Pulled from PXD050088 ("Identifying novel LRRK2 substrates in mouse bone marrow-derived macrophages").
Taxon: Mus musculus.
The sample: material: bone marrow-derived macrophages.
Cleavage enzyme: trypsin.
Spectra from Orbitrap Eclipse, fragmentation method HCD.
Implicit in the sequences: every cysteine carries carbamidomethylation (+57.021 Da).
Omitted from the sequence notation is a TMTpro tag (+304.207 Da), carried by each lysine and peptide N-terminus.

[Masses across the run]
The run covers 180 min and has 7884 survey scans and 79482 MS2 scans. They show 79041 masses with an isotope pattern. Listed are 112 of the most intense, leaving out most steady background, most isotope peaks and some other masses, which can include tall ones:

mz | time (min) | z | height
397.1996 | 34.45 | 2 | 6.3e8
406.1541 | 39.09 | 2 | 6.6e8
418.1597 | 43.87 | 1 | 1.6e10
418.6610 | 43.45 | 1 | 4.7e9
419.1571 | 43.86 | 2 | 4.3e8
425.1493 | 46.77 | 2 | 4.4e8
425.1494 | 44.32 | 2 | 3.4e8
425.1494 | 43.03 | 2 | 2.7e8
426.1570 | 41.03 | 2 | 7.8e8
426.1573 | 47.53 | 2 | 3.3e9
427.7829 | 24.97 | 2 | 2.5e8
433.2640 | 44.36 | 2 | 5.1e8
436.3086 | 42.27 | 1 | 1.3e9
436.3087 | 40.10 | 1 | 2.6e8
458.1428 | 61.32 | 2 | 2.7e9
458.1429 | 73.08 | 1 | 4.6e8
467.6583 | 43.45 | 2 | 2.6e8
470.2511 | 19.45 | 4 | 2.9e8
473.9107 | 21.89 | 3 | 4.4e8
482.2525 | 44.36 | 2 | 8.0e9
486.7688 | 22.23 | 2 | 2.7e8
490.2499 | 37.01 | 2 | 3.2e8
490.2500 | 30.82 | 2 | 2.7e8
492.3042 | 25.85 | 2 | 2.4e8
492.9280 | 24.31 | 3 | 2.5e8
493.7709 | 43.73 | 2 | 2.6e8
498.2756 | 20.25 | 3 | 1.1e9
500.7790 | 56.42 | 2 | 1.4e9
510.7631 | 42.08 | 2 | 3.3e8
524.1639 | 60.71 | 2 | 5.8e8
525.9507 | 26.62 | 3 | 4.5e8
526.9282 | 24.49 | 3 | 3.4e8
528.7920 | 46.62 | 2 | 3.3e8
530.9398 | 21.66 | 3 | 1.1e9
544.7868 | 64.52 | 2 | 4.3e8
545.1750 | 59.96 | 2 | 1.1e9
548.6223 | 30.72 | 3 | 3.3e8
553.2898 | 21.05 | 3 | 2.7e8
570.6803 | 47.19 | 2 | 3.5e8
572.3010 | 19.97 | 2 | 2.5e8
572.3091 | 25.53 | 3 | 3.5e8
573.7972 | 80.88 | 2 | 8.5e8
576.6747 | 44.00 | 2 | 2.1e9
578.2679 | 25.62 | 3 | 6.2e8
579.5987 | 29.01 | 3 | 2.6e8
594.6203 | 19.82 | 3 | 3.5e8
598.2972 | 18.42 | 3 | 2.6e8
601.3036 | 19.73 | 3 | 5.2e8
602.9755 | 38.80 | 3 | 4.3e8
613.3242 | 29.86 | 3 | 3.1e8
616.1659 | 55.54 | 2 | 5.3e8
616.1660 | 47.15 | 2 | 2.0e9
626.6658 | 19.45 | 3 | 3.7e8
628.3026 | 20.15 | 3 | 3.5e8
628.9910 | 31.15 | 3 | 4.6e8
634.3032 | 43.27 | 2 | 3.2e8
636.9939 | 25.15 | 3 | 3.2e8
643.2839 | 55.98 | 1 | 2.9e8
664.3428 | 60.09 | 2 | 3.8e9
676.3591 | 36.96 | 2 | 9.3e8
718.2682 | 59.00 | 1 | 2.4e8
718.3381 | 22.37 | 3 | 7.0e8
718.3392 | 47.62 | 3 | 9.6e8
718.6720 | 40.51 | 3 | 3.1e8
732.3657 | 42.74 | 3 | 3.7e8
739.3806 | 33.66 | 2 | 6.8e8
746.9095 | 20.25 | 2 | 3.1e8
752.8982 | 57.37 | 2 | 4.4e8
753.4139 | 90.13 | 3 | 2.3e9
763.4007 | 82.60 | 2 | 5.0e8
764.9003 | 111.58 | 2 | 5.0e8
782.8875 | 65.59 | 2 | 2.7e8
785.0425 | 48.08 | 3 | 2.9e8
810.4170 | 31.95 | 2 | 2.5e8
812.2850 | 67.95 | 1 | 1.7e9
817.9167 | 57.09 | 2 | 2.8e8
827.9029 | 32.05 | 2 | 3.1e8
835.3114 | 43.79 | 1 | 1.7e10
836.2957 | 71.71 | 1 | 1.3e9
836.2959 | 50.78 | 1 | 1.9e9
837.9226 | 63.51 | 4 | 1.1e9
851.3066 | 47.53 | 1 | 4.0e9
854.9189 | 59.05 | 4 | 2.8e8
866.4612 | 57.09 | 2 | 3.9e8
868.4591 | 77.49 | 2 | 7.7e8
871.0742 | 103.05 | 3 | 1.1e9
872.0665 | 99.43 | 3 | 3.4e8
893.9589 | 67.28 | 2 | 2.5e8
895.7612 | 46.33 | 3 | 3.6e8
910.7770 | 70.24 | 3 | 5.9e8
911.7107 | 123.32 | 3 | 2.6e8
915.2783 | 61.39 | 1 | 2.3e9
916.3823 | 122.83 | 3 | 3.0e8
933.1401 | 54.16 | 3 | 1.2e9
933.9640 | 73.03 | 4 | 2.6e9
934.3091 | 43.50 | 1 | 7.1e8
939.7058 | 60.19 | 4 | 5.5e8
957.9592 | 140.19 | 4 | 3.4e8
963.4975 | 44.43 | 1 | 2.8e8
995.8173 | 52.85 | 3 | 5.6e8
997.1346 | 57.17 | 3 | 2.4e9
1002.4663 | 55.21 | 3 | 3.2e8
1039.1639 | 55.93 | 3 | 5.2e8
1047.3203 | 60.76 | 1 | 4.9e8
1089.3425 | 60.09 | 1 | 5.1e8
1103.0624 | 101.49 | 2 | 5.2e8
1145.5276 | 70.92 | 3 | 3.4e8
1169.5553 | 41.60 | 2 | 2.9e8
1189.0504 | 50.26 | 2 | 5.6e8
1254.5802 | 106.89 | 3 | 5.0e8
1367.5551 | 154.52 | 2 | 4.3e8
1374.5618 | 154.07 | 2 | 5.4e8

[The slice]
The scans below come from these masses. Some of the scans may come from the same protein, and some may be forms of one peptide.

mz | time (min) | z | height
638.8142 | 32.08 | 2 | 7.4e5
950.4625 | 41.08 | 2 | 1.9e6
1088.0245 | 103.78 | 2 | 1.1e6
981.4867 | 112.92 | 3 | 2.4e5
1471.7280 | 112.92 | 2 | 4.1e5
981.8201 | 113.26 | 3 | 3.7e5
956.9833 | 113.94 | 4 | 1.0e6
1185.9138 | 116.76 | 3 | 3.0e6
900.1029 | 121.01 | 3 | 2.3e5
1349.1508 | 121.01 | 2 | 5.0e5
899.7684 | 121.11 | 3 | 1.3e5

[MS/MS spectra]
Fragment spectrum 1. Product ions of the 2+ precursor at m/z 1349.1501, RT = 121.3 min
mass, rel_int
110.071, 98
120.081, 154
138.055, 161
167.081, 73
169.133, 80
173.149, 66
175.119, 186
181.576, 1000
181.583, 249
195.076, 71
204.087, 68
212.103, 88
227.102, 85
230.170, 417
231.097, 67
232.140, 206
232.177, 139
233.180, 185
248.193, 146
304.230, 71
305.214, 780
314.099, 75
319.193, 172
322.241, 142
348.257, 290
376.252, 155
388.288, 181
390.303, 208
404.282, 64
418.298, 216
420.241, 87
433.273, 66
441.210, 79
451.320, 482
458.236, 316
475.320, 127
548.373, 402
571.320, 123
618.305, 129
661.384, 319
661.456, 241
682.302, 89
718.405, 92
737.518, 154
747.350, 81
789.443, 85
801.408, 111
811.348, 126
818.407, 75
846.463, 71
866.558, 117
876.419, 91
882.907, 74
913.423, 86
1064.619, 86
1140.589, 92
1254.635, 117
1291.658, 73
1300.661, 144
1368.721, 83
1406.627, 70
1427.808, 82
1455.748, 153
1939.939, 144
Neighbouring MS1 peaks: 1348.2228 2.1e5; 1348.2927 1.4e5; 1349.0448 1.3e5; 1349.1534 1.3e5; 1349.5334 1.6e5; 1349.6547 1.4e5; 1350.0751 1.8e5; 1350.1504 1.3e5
What each peak is:
m/z 305.214: whole tag
m/z 661.384: b4
m/z 458.236: y4
m/z 418.298: b1
m/z 390.303: a1
m/z 232.140: y2
m/z 175.119: y1
m/z 475.320: b2
m/z 571.320: y5
m/z 1254.635: y12
m/z 801.408: y7
m/z 1140.589: y10
m/z 718.405: b5
m/z 212.103: int(GGP)
m/z 913.423: y8-NH3
m/z 789.443: b6
m/z 441.210: y4-NH3
m/z 846.463: b7
Possible identities:
#1 LGADGAGS[+79.9663]TESLGGPLETELPEGR 0.55
#2 LGADGAGSTES[+79.9663]LGGPLETELPEGR 0.20
#3 LGADGAGST[+79.9663]ESLGGPLETELPEGR 0.20
These differ only in where the modification sits.
From: Coiled-coil domain-containing protein 88B (Ccdc88b, Q4QRL3)

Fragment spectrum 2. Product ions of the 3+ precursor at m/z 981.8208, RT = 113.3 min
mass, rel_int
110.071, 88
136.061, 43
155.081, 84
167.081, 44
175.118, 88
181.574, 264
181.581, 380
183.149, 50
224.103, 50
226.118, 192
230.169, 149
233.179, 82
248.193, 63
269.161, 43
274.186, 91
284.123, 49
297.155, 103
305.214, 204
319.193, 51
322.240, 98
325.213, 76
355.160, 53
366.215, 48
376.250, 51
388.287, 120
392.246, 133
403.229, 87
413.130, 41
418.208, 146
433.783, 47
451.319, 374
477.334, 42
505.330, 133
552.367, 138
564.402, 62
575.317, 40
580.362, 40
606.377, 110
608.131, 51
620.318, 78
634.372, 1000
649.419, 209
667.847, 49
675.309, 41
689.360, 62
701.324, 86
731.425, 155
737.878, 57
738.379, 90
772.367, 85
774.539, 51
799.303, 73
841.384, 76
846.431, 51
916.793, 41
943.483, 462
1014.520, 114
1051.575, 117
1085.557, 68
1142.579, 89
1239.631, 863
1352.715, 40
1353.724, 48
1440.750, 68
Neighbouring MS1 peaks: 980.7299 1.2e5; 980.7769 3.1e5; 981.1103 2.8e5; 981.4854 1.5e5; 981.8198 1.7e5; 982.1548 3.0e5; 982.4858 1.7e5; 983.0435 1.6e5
What each peak is:
m/z 634.372: b3
m/z 1239.631: y12
m/z 943.483: y8
m/z 305.214: whole tag
m/z 226.118: int(PGA)
m/z 731.425: b4
m/z 392.246: b1
m/z 505.330: b2
m/z 1051.575: b8-H3PO4
m/z 1014.520: y9
m/z 606.377: a3
m/z 297.155: int(PGAA)
m/z 274.186: y2
m/z 1142.579: y11
m/z 175.118: y1
m/z 403.229: y3
m/z 155.081: int(PG)
m/z 620.318: y12(2+)
m/z 1085.557: y10
m/z 355.160: int(PGEA)
m/z 846.431: y7
m/z 284.123: int(PGE)
m/z 1353.724: y13 13C
m/z 477.334: a2
m/z 1352.715: y13
Possible identities:
#1 SLEPPPGS[+79.9663]PGEASLPGAAPSLQDEVR isolated at M+1 0.98
From: Coiled-coil domain-containing protein 88B (Ccdc88b, Q4QRL3)

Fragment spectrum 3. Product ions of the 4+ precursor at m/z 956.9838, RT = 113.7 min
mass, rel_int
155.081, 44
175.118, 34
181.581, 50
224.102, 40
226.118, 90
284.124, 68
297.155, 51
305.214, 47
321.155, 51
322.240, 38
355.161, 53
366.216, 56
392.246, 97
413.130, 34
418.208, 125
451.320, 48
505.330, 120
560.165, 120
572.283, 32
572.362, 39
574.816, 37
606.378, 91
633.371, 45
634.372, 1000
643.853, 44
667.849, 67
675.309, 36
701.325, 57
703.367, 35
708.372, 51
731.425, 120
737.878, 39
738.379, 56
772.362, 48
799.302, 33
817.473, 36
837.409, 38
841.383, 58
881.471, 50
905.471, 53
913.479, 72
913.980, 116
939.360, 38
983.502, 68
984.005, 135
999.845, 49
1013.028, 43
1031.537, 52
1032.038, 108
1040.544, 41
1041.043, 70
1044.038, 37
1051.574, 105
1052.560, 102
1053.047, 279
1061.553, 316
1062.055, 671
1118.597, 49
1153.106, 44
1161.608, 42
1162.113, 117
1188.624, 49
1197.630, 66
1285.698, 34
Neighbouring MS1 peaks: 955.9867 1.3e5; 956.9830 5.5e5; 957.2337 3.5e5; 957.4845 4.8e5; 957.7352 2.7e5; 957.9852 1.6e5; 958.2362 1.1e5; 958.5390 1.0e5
What each peak is:
m/z 634.372: b3
m/z 1062.055: y20(2+) 13C
m/z 1061.553: y20(2+)
m/z 1053.047: y20-NH3(2+)
m/z 505.330: b2
m/z 731.425: b4
m/z 913.980: y16(2+) 13C
m/z 1051.574: b8-H3PO4
m/z 392.246: b1
m/z 606.378: a3
m/z 226.118: int(PGA)
m/z 913.479: y16(2+)
m/z 284.124: int(PGE)
m/z 355.161: int(PGEA)
m/z 297.155: int(PGAA)
m/z 1188.624: y23-NH3(2+)
m/z 305.214: whole tag
m/z 155.081: int(PG)
m/z 1153.106: y22-NH3(2+)
m/z 1013.028: y19(2+)
m/z 1161.608: y22(2+)
m/z 572.362: y5
m/z 1285.698: y11
m/z 175.118: y1
Possible identities:
#1 SLEPPPGS[+79.9663]PGEASLPGAAPSLQDEVREAEAGRLR 0.90
From: Coiled-coil domain-containing protein 88B (Ccdc88b, Q4QRL3)

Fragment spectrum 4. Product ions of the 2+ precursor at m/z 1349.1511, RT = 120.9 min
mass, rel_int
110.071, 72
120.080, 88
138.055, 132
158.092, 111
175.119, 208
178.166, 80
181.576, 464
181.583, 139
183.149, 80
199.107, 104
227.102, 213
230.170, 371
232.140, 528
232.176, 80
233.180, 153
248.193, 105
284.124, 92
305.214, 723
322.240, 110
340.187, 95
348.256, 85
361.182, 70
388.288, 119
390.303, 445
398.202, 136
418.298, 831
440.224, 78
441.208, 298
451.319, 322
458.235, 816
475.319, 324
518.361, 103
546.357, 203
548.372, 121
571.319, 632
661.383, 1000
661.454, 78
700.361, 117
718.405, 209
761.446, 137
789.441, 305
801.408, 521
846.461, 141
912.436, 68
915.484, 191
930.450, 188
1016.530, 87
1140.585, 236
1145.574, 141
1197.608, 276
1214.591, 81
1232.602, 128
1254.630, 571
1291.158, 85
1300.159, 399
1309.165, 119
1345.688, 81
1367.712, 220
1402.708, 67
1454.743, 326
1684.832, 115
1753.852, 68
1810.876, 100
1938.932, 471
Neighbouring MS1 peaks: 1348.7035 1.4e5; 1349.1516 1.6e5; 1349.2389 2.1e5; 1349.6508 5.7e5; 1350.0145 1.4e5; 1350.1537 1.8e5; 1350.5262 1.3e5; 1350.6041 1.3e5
What each peak is:
m/z 661.383: b4
m/z 418.298: b1
m/z 458.235: y4
m/z 305.214: whole tag
m/z 571.319: y5
m/z 1254.630: y12
m/z 232.140: y2
m/z 801.408: y7
m/z 1938.932: y20-H3PO4
m/z 390.303: a1
m/z 1300.159: prec-H3PO4(2+)
m/z 1454.743: y14
m/z 475.319: b2
m/z 789.441: b6
m/z 441.208: y4-NH3
m/z 1197.608: y11
m/z 1140.585: y10
m/z 1367.712: y13
m/z 227.102: int(PE)
m/z 718.405: b5
m/z 175.119: y1
m/z 546.357: b3
m/z 915.484: b8-H3PO4
m/z 930.450: y8
m/z 1145.574: b10-H3PO4
m/z 846.461: b7
m/z 761.446: a6
m/z 1232.602: b11-H3PO4
m/z 700.361: y6
m/z 1684.832: y16
m/z 158.092: y1-NH3
m/z 199.107: int(PE-CO)
m/z 518.361: a3
m/z 1810.876: y18-H3PO4
m/z 340.187: int(PLE)
m/z 284.124: int(PEG)
m/z 1016.530: b9-H3PO4
m/z 1345.688: b12-H3PO4
m/z 440.224: y4-H2O
m/z 361.182: y3
m/z 1753.852: y17-H3PO4
m/z 912.436: y8-H2O
m/z 1402.708: b13-H3PO4
Possible identities:
#1 LGADGAGS[+79.9663]TESLGGPLETELPEGR 0.95
From: Coiled-coil domain-containing protein 88B (Ccdc88b, Q4QRL3)

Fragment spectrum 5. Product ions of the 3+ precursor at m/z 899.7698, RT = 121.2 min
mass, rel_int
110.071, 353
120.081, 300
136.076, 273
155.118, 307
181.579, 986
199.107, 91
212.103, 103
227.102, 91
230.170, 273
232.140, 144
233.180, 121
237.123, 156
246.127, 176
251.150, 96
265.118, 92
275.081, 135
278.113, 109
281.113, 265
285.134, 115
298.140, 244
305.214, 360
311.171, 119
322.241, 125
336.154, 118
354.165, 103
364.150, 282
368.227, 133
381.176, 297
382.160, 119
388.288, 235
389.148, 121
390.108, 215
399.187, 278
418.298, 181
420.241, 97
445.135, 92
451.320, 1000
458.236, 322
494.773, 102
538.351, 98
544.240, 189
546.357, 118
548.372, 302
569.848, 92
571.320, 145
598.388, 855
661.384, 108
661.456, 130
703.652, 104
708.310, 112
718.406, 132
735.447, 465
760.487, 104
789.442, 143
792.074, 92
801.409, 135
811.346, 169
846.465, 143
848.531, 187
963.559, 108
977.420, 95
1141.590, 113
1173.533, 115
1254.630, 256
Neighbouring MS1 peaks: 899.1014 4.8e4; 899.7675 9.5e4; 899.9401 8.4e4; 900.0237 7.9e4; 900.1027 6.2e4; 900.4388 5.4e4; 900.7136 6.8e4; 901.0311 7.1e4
What each peak is:
m/z 305.214: whole tag
m/z 458.236: y4
m/z 1254.630: y12
m/z 418.298: b1
m/z 571.320: y5
m/z 232.140: y2
m/z 789.442: b6
m/z 846.465: b7
m/z 801.409: y7
m/z 718.406: b5
m/z 546.357: b3
m/z 661.384: b4
Possible identities:
#1 LGADGAGS[+79.9663]TESLGGPLETELPEGR 0.50
#2 LGADGAGST[+79.9663]ESLGGPLETELPEGR 0.20
#3 LGADGAGSTES[+79.9663]LGGPLETELPEGR 0.20
These differ only in where the modification sits.
From: Coiled-coil domain-containing protein 88B (Ccdc88b, Q4QRL3)

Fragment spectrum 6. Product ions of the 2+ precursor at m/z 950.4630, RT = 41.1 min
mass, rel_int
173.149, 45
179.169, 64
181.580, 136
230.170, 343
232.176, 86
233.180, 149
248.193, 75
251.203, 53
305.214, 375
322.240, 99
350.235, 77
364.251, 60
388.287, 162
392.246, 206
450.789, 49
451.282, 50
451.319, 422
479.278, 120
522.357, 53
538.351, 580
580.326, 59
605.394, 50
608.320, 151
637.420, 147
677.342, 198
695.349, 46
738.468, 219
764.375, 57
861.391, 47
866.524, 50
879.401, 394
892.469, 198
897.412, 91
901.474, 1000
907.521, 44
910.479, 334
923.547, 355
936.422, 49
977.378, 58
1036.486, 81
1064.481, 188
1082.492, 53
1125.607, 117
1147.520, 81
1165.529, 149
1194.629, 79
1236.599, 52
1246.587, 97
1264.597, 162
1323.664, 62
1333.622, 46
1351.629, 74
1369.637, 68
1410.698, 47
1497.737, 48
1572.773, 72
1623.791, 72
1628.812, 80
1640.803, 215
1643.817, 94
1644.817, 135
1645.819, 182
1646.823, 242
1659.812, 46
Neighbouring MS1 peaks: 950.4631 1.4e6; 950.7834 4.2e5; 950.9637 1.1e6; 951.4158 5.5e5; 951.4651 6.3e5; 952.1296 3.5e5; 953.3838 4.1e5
What each peak is:
m/z 901.474: prec-H3PO4(2+)
m/z 538.351: y2
m/z 451.319: y1
m/z 879.401: b6-H3PO4
m/z 305.214: whole tag
m/z 923.547: y6
m/z 738.468: y4
m/z 392.246: b1
m/z 677.342: b4-H3PO4
m/z 1064.481: b8-H3PO4
m/z 1264.597: b10-H3PO4
m/z 608.320: b3
m/z 1165.529: b9-H3PO4
m/z 637.420: y3
m/z 479.278: b2
m/z 1125.607: y8
m/z 1194.629: y9-H3PO4
m/z 1351.629: b11-H3PO4
m/z 1323.664: y10-H3PO4
m/z 364.251: a1
m/z 580.326: a3
m/z 977.378: b6
m/z 764.375: b5-H3PO4
m/z 451.282: a2
m/z 866.524: y5
m/z 936.422: b7-H3PO4
m/z 1410.698: y11-H3PO4
Possible identities:
#1 SSES[+79.9663]SDGQTVSK 0.60
#2 SSESS[+79.9663]DGQTVSK 0.35
These differ only in where the modification sits.
From: Zinc finger protein 280C (Znf280c, Q6P3Y5)

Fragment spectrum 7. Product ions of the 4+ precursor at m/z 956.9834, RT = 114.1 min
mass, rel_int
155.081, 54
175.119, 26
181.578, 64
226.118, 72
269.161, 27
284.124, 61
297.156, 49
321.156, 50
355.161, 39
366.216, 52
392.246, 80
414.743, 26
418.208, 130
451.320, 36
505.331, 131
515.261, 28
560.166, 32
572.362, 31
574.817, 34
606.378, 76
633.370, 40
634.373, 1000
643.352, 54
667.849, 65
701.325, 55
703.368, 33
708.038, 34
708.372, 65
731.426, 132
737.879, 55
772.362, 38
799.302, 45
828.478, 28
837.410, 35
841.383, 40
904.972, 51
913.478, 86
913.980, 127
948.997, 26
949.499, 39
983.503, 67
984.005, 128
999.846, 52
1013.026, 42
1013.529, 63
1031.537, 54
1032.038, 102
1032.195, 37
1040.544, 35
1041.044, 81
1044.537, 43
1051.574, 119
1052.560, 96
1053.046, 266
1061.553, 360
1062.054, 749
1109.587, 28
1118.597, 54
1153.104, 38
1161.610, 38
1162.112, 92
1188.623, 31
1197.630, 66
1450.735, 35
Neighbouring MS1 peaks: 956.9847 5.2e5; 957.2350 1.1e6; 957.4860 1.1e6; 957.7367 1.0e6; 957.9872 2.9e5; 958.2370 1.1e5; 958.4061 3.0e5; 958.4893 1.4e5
Same precursor as scan 3 and at about the same time. Shared peaks include scan 3's b3, b4, y1, y5, y16(2+), y19(2+), y20(2+) and y22(2+).
What each peak is:
m/z 634.373: b3
m/z 1062.054: y20(2+) 13C
m/z 1061.553: y20(2+)
m/z 1053.046: y20-NH3(2+)
m/z 731.426: b4
m/z 505.331: b2
m/z 913.980: y16(2+) 13C
m/z 1051.574: b8-H3PO4
m/z 1162.112: y22(2+) 13C
m/z 913.478: y16(2+)
m/z 392.246: b1
m/z 606.378: a3
m/z 226.118: int(PGA)
m/z 708.372: y20(3+) 13C
m/z 1013.529: y19(2+) 13C
m/z 284.124: int(PGE)
m/z 643.352: y11(2+)
m/z 155.081: int(PG)
m/z 904.972: y16-NH3(2+)
m/z 297.156: int(PGAA)
m/z 1013.026: y19(2+)
m/z 355.161: int(PGEA)
m/z 949.499: y17(2+) 13C
m/z 1161.610: y22(2+)
m/z 1153.104: y22-NH3(2+)
m/z 708.038: y20(3+)
m/z 1188.623: y23-NH3(2+)
m/z 572.362: y5
m/z 1109.587: y21-NH3(2+)
m/z 828.478: b5
m/z 175.119: y1
m/z 948.997: y17(2+)
Possible identities:
#1 SLEPPPGS[+79.9663]PGEASLPGAAPSLQDEVREAEAGRLR 0.90
From: Coiled-coil domain-containing protein 88B (Ccdc88b, Q4QRL3)

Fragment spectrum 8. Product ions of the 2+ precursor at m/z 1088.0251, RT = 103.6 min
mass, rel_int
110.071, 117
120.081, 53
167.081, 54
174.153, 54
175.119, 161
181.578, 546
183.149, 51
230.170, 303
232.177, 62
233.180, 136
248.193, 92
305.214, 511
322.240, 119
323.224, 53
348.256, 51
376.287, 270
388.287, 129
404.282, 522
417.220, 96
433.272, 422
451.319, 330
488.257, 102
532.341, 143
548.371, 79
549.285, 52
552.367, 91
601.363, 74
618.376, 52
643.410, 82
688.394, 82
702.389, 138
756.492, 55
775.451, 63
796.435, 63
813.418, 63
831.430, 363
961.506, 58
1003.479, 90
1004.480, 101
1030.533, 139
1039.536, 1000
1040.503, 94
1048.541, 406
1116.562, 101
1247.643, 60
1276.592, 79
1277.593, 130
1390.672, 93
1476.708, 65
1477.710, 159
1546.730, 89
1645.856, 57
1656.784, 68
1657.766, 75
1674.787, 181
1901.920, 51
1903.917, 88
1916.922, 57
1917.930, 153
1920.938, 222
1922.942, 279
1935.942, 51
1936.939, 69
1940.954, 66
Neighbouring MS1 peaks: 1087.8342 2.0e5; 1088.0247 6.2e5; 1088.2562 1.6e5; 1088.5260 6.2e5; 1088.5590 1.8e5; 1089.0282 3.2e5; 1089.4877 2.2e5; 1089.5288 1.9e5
What each peak is:
m/z 404.282: b1
m/z 305.214: whole tag
m/z 831.430: y8
m/z 376.287: a1
m/z 175.119: y1
m/z 532.341: b2
m/z 702.389: y7
m/z 488.257: y5
m/z 1116.562: y11
m/z 1004.480: y10 13C
m/z 417.220: y4
m/z 1003.479: y10
m/z 688.394: b4-H3PO4
m/z 1276.592: y12
m/z 601.363: b3-H3PO4
m/z 1476.708: y14
m/z 813.418: y8-H2O
m/z 961.506: b6-H3PO4
Possible identities:
#1 VQS[+79.9663]SLCLGDETLAGGQR 0.95
From: Coiled-coil domain-containing protein 88B (Ccdc88b, Q4QRL3)

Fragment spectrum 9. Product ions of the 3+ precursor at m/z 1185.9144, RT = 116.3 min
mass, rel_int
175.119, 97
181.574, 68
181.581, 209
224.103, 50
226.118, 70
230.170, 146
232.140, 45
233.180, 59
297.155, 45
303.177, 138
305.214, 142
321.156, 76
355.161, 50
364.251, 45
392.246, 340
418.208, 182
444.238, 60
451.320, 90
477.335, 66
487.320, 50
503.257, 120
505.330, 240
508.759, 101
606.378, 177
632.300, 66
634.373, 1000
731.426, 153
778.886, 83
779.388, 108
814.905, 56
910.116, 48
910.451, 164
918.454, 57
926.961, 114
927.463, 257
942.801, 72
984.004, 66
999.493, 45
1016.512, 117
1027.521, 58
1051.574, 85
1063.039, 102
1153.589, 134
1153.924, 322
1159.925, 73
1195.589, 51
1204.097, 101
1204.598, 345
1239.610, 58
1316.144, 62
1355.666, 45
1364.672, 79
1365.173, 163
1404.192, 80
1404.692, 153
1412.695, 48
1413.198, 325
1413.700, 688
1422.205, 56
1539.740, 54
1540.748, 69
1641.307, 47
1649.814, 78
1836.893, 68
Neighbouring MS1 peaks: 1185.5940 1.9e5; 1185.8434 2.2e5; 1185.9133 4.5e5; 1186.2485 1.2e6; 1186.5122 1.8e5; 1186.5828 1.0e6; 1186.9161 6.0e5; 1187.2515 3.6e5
Against scan 7, this peptide measures about 269.18 Da lighter. The peaks in common include that scan's b1, b2, b3, b4 and y1. Moved by the same mass, divided by the ion's charge: that scan's y5 to 303.177 (y3 here), y11(2+) to 508.759 (y9(2+) here), y16(2+) to 778.886 (y14(2+) here), y20(2+) to 926.961 (y18(2+) here).
What each peak is:
m/z 634.373: b3
m/z 392.246: b1
m/z 505.330: b2
m/z 606.378: a3
m/z 731.426: b4
m/z 305.214: whole tag
m/z 303.177: y3
m/z 503.257: y5
m/z 1016.512: y9
m/z 926.961: y18(2+)
m/z 779.388: y14(2+) 13C
m/z 508.759: y9(2+)
m/z 1204.097: y24(2+)
m/z 175.119: y1
m/z 1051.574: b8-H3PO4
m/z 778.886: y14(2+)
m/z 226.118: int(PGA)
m/z 1540.748: y14-NH3 13C
m/z 477.335: a2
m/z 632.300: y6
m/z 444.238: y8(2+)
m/z 918.454: y18-NH3(2+)
m/z 1539.740: y14-NH3
m/z 1195.589: y24-NH3(2+)
m/z 487.320: b2-H2O
m/z 355.161: int(PGEA)
m/z 1412.695: y29-H3PO4(2+)
m/z 297.155: int(PGAA)
m/z 999.493: y9-NH3
m/z 364.251: a1
m/z 1355.666: y12-NH3
m/z 232.140: y2
Possible identities:
#1 SLEPPPGS[+79.9663]PGEASLPGAAPSLQDEVREAEAGR 0.90
From: Coiled-coil domain-containing protein 88B (Ccdc88b, Q4QRL3)

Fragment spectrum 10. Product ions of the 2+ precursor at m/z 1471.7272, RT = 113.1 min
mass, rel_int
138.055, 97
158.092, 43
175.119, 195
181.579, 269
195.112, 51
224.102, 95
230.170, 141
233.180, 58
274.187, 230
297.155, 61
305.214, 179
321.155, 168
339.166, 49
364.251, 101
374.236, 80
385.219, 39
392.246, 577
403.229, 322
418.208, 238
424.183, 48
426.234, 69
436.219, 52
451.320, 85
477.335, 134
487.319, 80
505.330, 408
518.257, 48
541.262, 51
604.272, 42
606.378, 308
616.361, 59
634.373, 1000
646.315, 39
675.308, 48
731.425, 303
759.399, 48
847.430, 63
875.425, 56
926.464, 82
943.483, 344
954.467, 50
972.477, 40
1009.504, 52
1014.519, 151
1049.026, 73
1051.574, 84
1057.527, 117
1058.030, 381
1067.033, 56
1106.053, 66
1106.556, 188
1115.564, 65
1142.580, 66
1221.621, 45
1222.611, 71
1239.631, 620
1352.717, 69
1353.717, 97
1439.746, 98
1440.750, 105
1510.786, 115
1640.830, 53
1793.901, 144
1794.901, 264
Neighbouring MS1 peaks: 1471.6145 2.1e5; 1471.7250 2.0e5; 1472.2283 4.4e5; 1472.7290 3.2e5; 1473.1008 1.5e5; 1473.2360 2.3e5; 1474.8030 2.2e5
Against scan 9, the neutral mass is about 613.28 Da lighter. The peaks in common include scan 9's b1, b2, b3, b4 and y1. Shifted by that mass: scan 9's y9 to 403.229 (y3 here).
What each peak is:
m/z 634.373: b3
m/z 1239.631: y12
m/z 392.246: b1
m/z 505.330: b2
m/z 943.483: y8
m/z 403.229: y3
m/z 606.378: a3
m/z 731.425: b4
m/z 1794.901: y18 13C
m/z 274.187: y2
m/z 175.119: y1
m/z 305.214: whole tag
m/z 1014.519: y9
m/z 1793.901: y18
m/z 477.335: a2
m/z 1057.527: y22-H3PO4(2+)
m/z 1510.786: y15
m/z 1440.750: y14 13C
m/z 364.251: a1
m/z 1439.746: y14
m/z 1353.717: y13 13C
m/z 1051.574: b8-H3PO4
m/z 926.464: y8-NH3
m/z 487.319: b2-H2O
m/z 1222.611: y12-NH3
m/z 426.234: int(PSLQ)
m/z 1352.717: y13
m/z 1106.053: y23-H3PO4(2+)
m/z 1142.580: y11
m/z 297.155: int(PGAA)
m/z 616.361: b3-H2O
m/z 541.262: int(PSLQD)
m/z 195.112: int(PP)
m/z 759.399: y6
m/z 518.257: y4
m/z 1221.621: y12-H2O
m/z 158.092: y1-NH3
m/z 385.219: y3-H2O
m/z 646.315: y5
Possible identities:
#1 SLEPPPGS[+79.9663]PGEASLPGAAPSLQDEVR 0.99
From: Coiled-coil domain-containing protein 88B (Ccdc88b, Q4QRL3)

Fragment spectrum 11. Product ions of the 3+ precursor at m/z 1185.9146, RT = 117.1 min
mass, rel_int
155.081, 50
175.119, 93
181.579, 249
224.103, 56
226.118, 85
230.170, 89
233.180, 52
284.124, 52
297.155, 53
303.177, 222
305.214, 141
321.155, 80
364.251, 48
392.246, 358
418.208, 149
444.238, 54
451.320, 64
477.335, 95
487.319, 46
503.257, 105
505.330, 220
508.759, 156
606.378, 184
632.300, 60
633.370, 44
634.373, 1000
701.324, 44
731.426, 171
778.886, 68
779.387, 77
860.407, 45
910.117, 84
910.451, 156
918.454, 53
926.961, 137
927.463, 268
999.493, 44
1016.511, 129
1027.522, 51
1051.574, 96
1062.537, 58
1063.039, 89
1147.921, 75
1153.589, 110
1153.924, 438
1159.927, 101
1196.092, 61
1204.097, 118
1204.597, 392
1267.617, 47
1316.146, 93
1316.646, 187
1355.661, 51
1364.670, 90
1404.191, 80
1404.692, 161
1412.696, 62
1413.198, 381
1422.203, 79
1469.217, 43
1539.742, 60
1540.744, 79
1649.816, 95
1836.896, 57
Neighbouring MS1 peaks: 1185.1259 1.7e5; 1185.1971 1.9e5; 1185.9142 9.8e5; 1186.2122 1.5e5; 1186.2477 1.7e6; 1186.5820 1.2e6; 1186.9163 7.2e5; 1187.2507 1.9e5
The same precursor as scan 9. Recurring here: scan 9's y5, y6, y8(2+), y9, y9(2+), y14(2+), y18(2+) and y24(2+).
What each peak is:
m/z 634.373: b3
m/z 392.246: b1
m/z 927.463: y18(2+) 13C
m/z 303.177: y3
m/z 505.330: b2
m/z 606.378: a3
m/z 731.426: b4
m/z 508.759: y9(2+)
m/z 305.214: whole tag
m/z 926.961: y18(2+)
m/z 1016.511: y9
m/z 1204.097: y24(2+)
m/z 503.257: y5
m/z 1051.574: b8-H3PO4
m/z 477.335: a2
m/z 175.119: y1
m/z 1063.039: y21(2+) 13C
m/z 226.118: int(PGA)
m/z 1540.744: y14-NH3 13C
m/z 779.387: y14(2+) 13C
m/z 778.886: y14(2+)
m/z 1412.696: y29-H3PO4(2+)
m/z 1539.742: y14-NH3
m/z 632.300: y6
m/z 1062.537: y21(2+)
m/z 444.238: y8(2+)
m/z 918.454: y18-NH3(2+)
m/z 297.155: int(PGAA)
m/z 284.124: int(PGE)
m/z 1355.661: y12-NH3
m/z 155.081: int(PG)
m/z 364.251: a1
m/z 487.319: b2-H2O
m/z 999.493: y9-NH3
Possible identities:
#1 SLEPPPGS[+79.9663]PGEASLPGAAPSLQDEVREAEAGR 0.90
From: Coiled-coil domain-containing protein 88B (Ccdc88b, Q4QRL3)

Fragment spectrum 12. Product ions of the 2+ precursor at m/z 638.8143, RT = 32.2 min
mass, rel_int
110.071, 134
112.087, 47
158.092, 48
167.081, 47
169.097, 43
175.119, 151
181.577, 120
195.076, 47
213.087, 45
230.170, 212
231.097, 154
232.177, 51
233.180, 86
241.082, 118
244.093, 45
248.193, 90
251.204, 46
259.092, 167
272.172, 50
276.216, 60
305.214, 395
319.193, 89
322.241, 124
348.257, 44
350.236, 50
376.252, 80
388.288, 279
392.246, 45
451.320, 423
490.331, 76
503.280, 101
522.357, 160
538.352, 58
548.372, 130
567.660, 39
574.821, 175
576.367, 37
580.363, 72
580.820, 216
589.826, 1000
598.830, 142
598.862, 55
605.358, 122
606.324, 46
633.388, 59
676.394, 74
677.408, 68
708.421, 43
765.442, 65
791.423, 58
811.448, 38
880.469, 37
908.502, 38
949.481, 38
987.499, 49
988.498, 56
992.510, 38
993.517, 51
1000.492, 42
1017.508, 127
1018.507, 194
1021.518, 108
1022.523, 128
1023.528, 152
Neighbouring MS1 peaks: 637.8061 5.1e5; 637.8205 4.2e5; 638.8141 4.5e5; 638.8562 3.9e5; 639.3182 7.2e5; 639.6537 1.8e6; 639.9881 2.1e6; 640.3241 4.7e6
What each peak is:
m/z 589.826: prec-H3PO4(2+)
m/z 305.214: whole tag
m/z 175.119: y1
m/z 548.372: a3
m/z 376.252: b1
m/z 633.388: b4
m/z 158.092: y1-NH3
m/z 112.087: imm. R-NH3
m/z 348.257: a1
m/z 576.367: b3
Possible identities:
#1 ASLGSSQS[+79.9663]R 0.15
#2 ASLGS[+79.9663]SQSR 0.15
#3 ASLGSS[+79.9663]QSR 0.10
#4 something else 0.60
These differ only in where the modification sits.
From: Zinc finger protein 280C (Znf280c, Q6P3Y5), if the peptide is right

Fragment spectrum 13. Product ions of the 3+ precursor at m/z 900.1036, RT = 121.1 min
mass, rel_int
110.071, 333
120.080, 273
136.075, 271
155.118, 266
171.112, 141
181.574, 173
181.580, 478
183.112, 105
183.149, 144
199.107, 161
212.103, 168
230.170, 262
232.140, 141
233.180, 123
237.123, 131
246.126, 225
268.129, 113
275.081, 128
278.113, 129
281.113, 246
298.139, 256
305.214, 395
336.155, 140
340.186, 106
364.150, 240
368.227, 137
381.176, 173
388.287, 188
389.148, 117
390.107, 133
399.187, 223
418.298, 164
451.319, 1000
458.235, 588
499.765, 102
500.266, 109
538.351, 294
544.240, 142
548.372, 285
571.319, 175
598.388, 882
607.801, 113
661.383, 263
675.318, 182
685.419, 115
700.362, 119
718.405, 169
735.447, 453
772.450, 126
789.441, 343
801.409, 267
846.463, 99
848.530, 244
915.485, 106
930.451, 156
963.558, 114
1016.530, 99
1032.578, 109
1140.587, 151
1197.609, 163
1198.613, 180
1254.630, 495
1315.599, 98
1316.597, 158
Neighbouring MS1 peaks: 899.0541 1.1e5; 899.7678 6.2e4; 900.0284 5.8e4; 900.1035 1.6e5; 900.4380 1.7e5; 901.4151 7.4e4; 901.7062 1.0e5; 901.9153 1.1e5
What each peak is:
m/z 458.235: y4
m/z 1254.630: y12
m/z 305.214: whole tag
m/z 789.441: b6
m/z 801.409: y7
m/z 661.383: b4
m/z 1198.613: y11 13C
m/z 571.319: y5
m/z 718.405: b5
m/z 212.103: int(GGP)
m/z 418.298: b1
m/z 1197.609: y11
m/z 930.451: y8
m/z 1140.587: y10
m/z 232.140: y2
m/z 700.362: y6
m/z 340.186: int(PLE)
m/z 915.485: b8-H3PO4
m/z 1016.530: b9-H3PO4
m/z 846.463: b7
Possible identities:
#1 LGADGAGS[+79.9663]TESLGGPLETELPEGR isolated at M+1 0.65
#2 LGADGAGSTES[+79.9663]LGGPLETELPEGR isolated at M+1 0.20
#3 LGADGAGST[+79.9663]ESLGGPLETELPEGR isolated at M+1 0.15
These differ only in where the modification sits.
From: Coiled-coil domain-containing protein 88B (Ccdc88b, Q4QRL3)

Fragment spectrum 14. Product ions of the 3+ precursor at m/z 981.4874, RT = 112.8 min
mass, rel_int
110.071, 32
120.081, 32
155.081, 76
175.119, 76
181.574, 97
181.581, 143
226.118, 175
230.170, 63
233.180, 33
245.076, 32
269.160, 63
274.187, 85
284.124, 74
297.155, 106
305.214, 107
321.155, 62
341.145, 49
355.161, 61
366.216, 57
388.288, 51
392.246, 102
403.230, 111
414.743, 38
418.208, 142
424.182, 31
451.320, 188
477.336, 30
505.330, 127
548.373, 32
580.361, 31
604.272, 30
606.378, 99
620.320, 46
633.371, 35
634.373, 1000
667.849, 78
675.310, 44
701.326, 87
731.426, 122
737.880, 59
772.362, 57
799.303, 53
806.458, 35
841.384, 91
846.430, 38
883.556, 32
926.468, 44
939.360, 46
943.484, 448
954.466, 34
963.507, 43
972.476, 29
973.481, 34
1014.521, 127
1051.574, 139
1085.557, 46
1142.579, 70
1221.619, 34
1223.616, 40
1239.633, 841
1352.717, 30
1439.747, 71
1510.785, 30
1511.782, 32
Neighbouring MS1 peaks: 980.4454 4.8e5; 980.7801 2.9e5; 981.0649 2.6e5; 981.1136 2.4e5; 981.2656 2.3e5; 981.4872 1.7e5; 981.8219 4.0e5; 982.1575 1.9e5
Same neutral mass as scan 10, at another charge and at about the same time. Recurring here: that scan's y3, y8, y9, y11, y12, y13, y14 and y15.
What each peak is:
m/z 634.373: b3
m/z 1239.633: y12
m/z 943.484: y8
m/z 226.118: int(PGA)
m/z 1051.574: b8-H3PO4
m/z 505.330: b2
m/z 1014.521: y9
m/z 731.426: b4
m/z 403.230: y3
m/z 305.214: whole tag
m/z 297.155: int(PGAA)
m/z 392.246: b1
m/z 606.378: a3
m/z 274.187: y2
m/z 155.081: int(PG)
m/z 175.119: y1
m/z 284.124: int(PGE)
m/z 1439.747: y14
m/z 1142.579: y11
m/z 355.161: int(PGEA)
m/z 1085.557: y10
m/z 620.320: y12(2+)
m/z 846.430: y7
m/z 1221.619: y12-H2O
m/z 1511.782: y15 13C
m/z 245.076: int(DE)
m/z 1352.717: y13
m/z 477.336: a2
m/z 1510.785: y15
Possible identities:
#1 SLEPPPGS[+79.9663]PGEASLPGAAPSLQDEVR 0.99
From: Coiled-coil domain-containing protein 88B (Ccdc88b, Q4QRL3)

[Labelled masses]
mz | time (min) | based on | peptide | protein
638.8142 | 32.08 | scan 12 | ASLGSSQS[+79.9663]R (only a guess) | Znf280c, if the peptide is right
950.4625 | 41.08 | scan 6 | SSES[+79.9663]SDGQTVSK (site uncertain) | Znf280c
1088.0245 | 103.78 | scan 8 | VQS[+79.9663]SLCLGDETLAGGQR | Ccdc88b
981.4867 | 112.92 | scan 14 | SLEPPPGS[+79.9663]PGEASLPGAAPSLQDEVR | Ccdc88b
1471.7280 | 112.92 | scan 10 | SLEPPPGS[+79.9663]PGEASLPGAAPSLQDEVR | Ccdc88b
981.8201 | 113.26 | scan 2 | SLEPPPGS[+79.9663]PGEASLPGAAPSLQDEVR isolated at M+1 | Ccdc88b
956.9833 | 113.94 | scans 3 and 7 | SLEPPPGS[+79.9663]PGEASLPGAAPSLQDEVREAEAGRLR | Ccdc88b
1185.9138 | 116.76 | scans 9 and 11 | SLEPPPGS[+79.9663]PGEASLPGAAPSLQDEVREAEAGR | Ccdc88b
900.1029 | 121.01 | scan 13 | LGADGAGS[+79.9663]TESLGGPLETELPEGR isolated at M+1 (site uncertain) | Ccdc88b
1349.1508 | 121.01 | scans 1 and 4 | LGADGAGS[+79.9663]TESLGGPLETELPEGR | Ccdc88b
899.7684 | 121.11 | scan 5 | LGADGAGS[+79.9663]TESLGGPLETELPEGR (site uncertain) | Ccdc88b

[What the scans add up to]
- Scans 1, 2, 3, 4, 5, 7, 8, 9, 10, 11, 13 and 14: 5 peptides of Coiled-coil domain-containing protein 88B (Ccdc88b, Q4QRL3). These scans cover residues 434-467, 1343-1366 and 1382-1398 of its 1481 residues.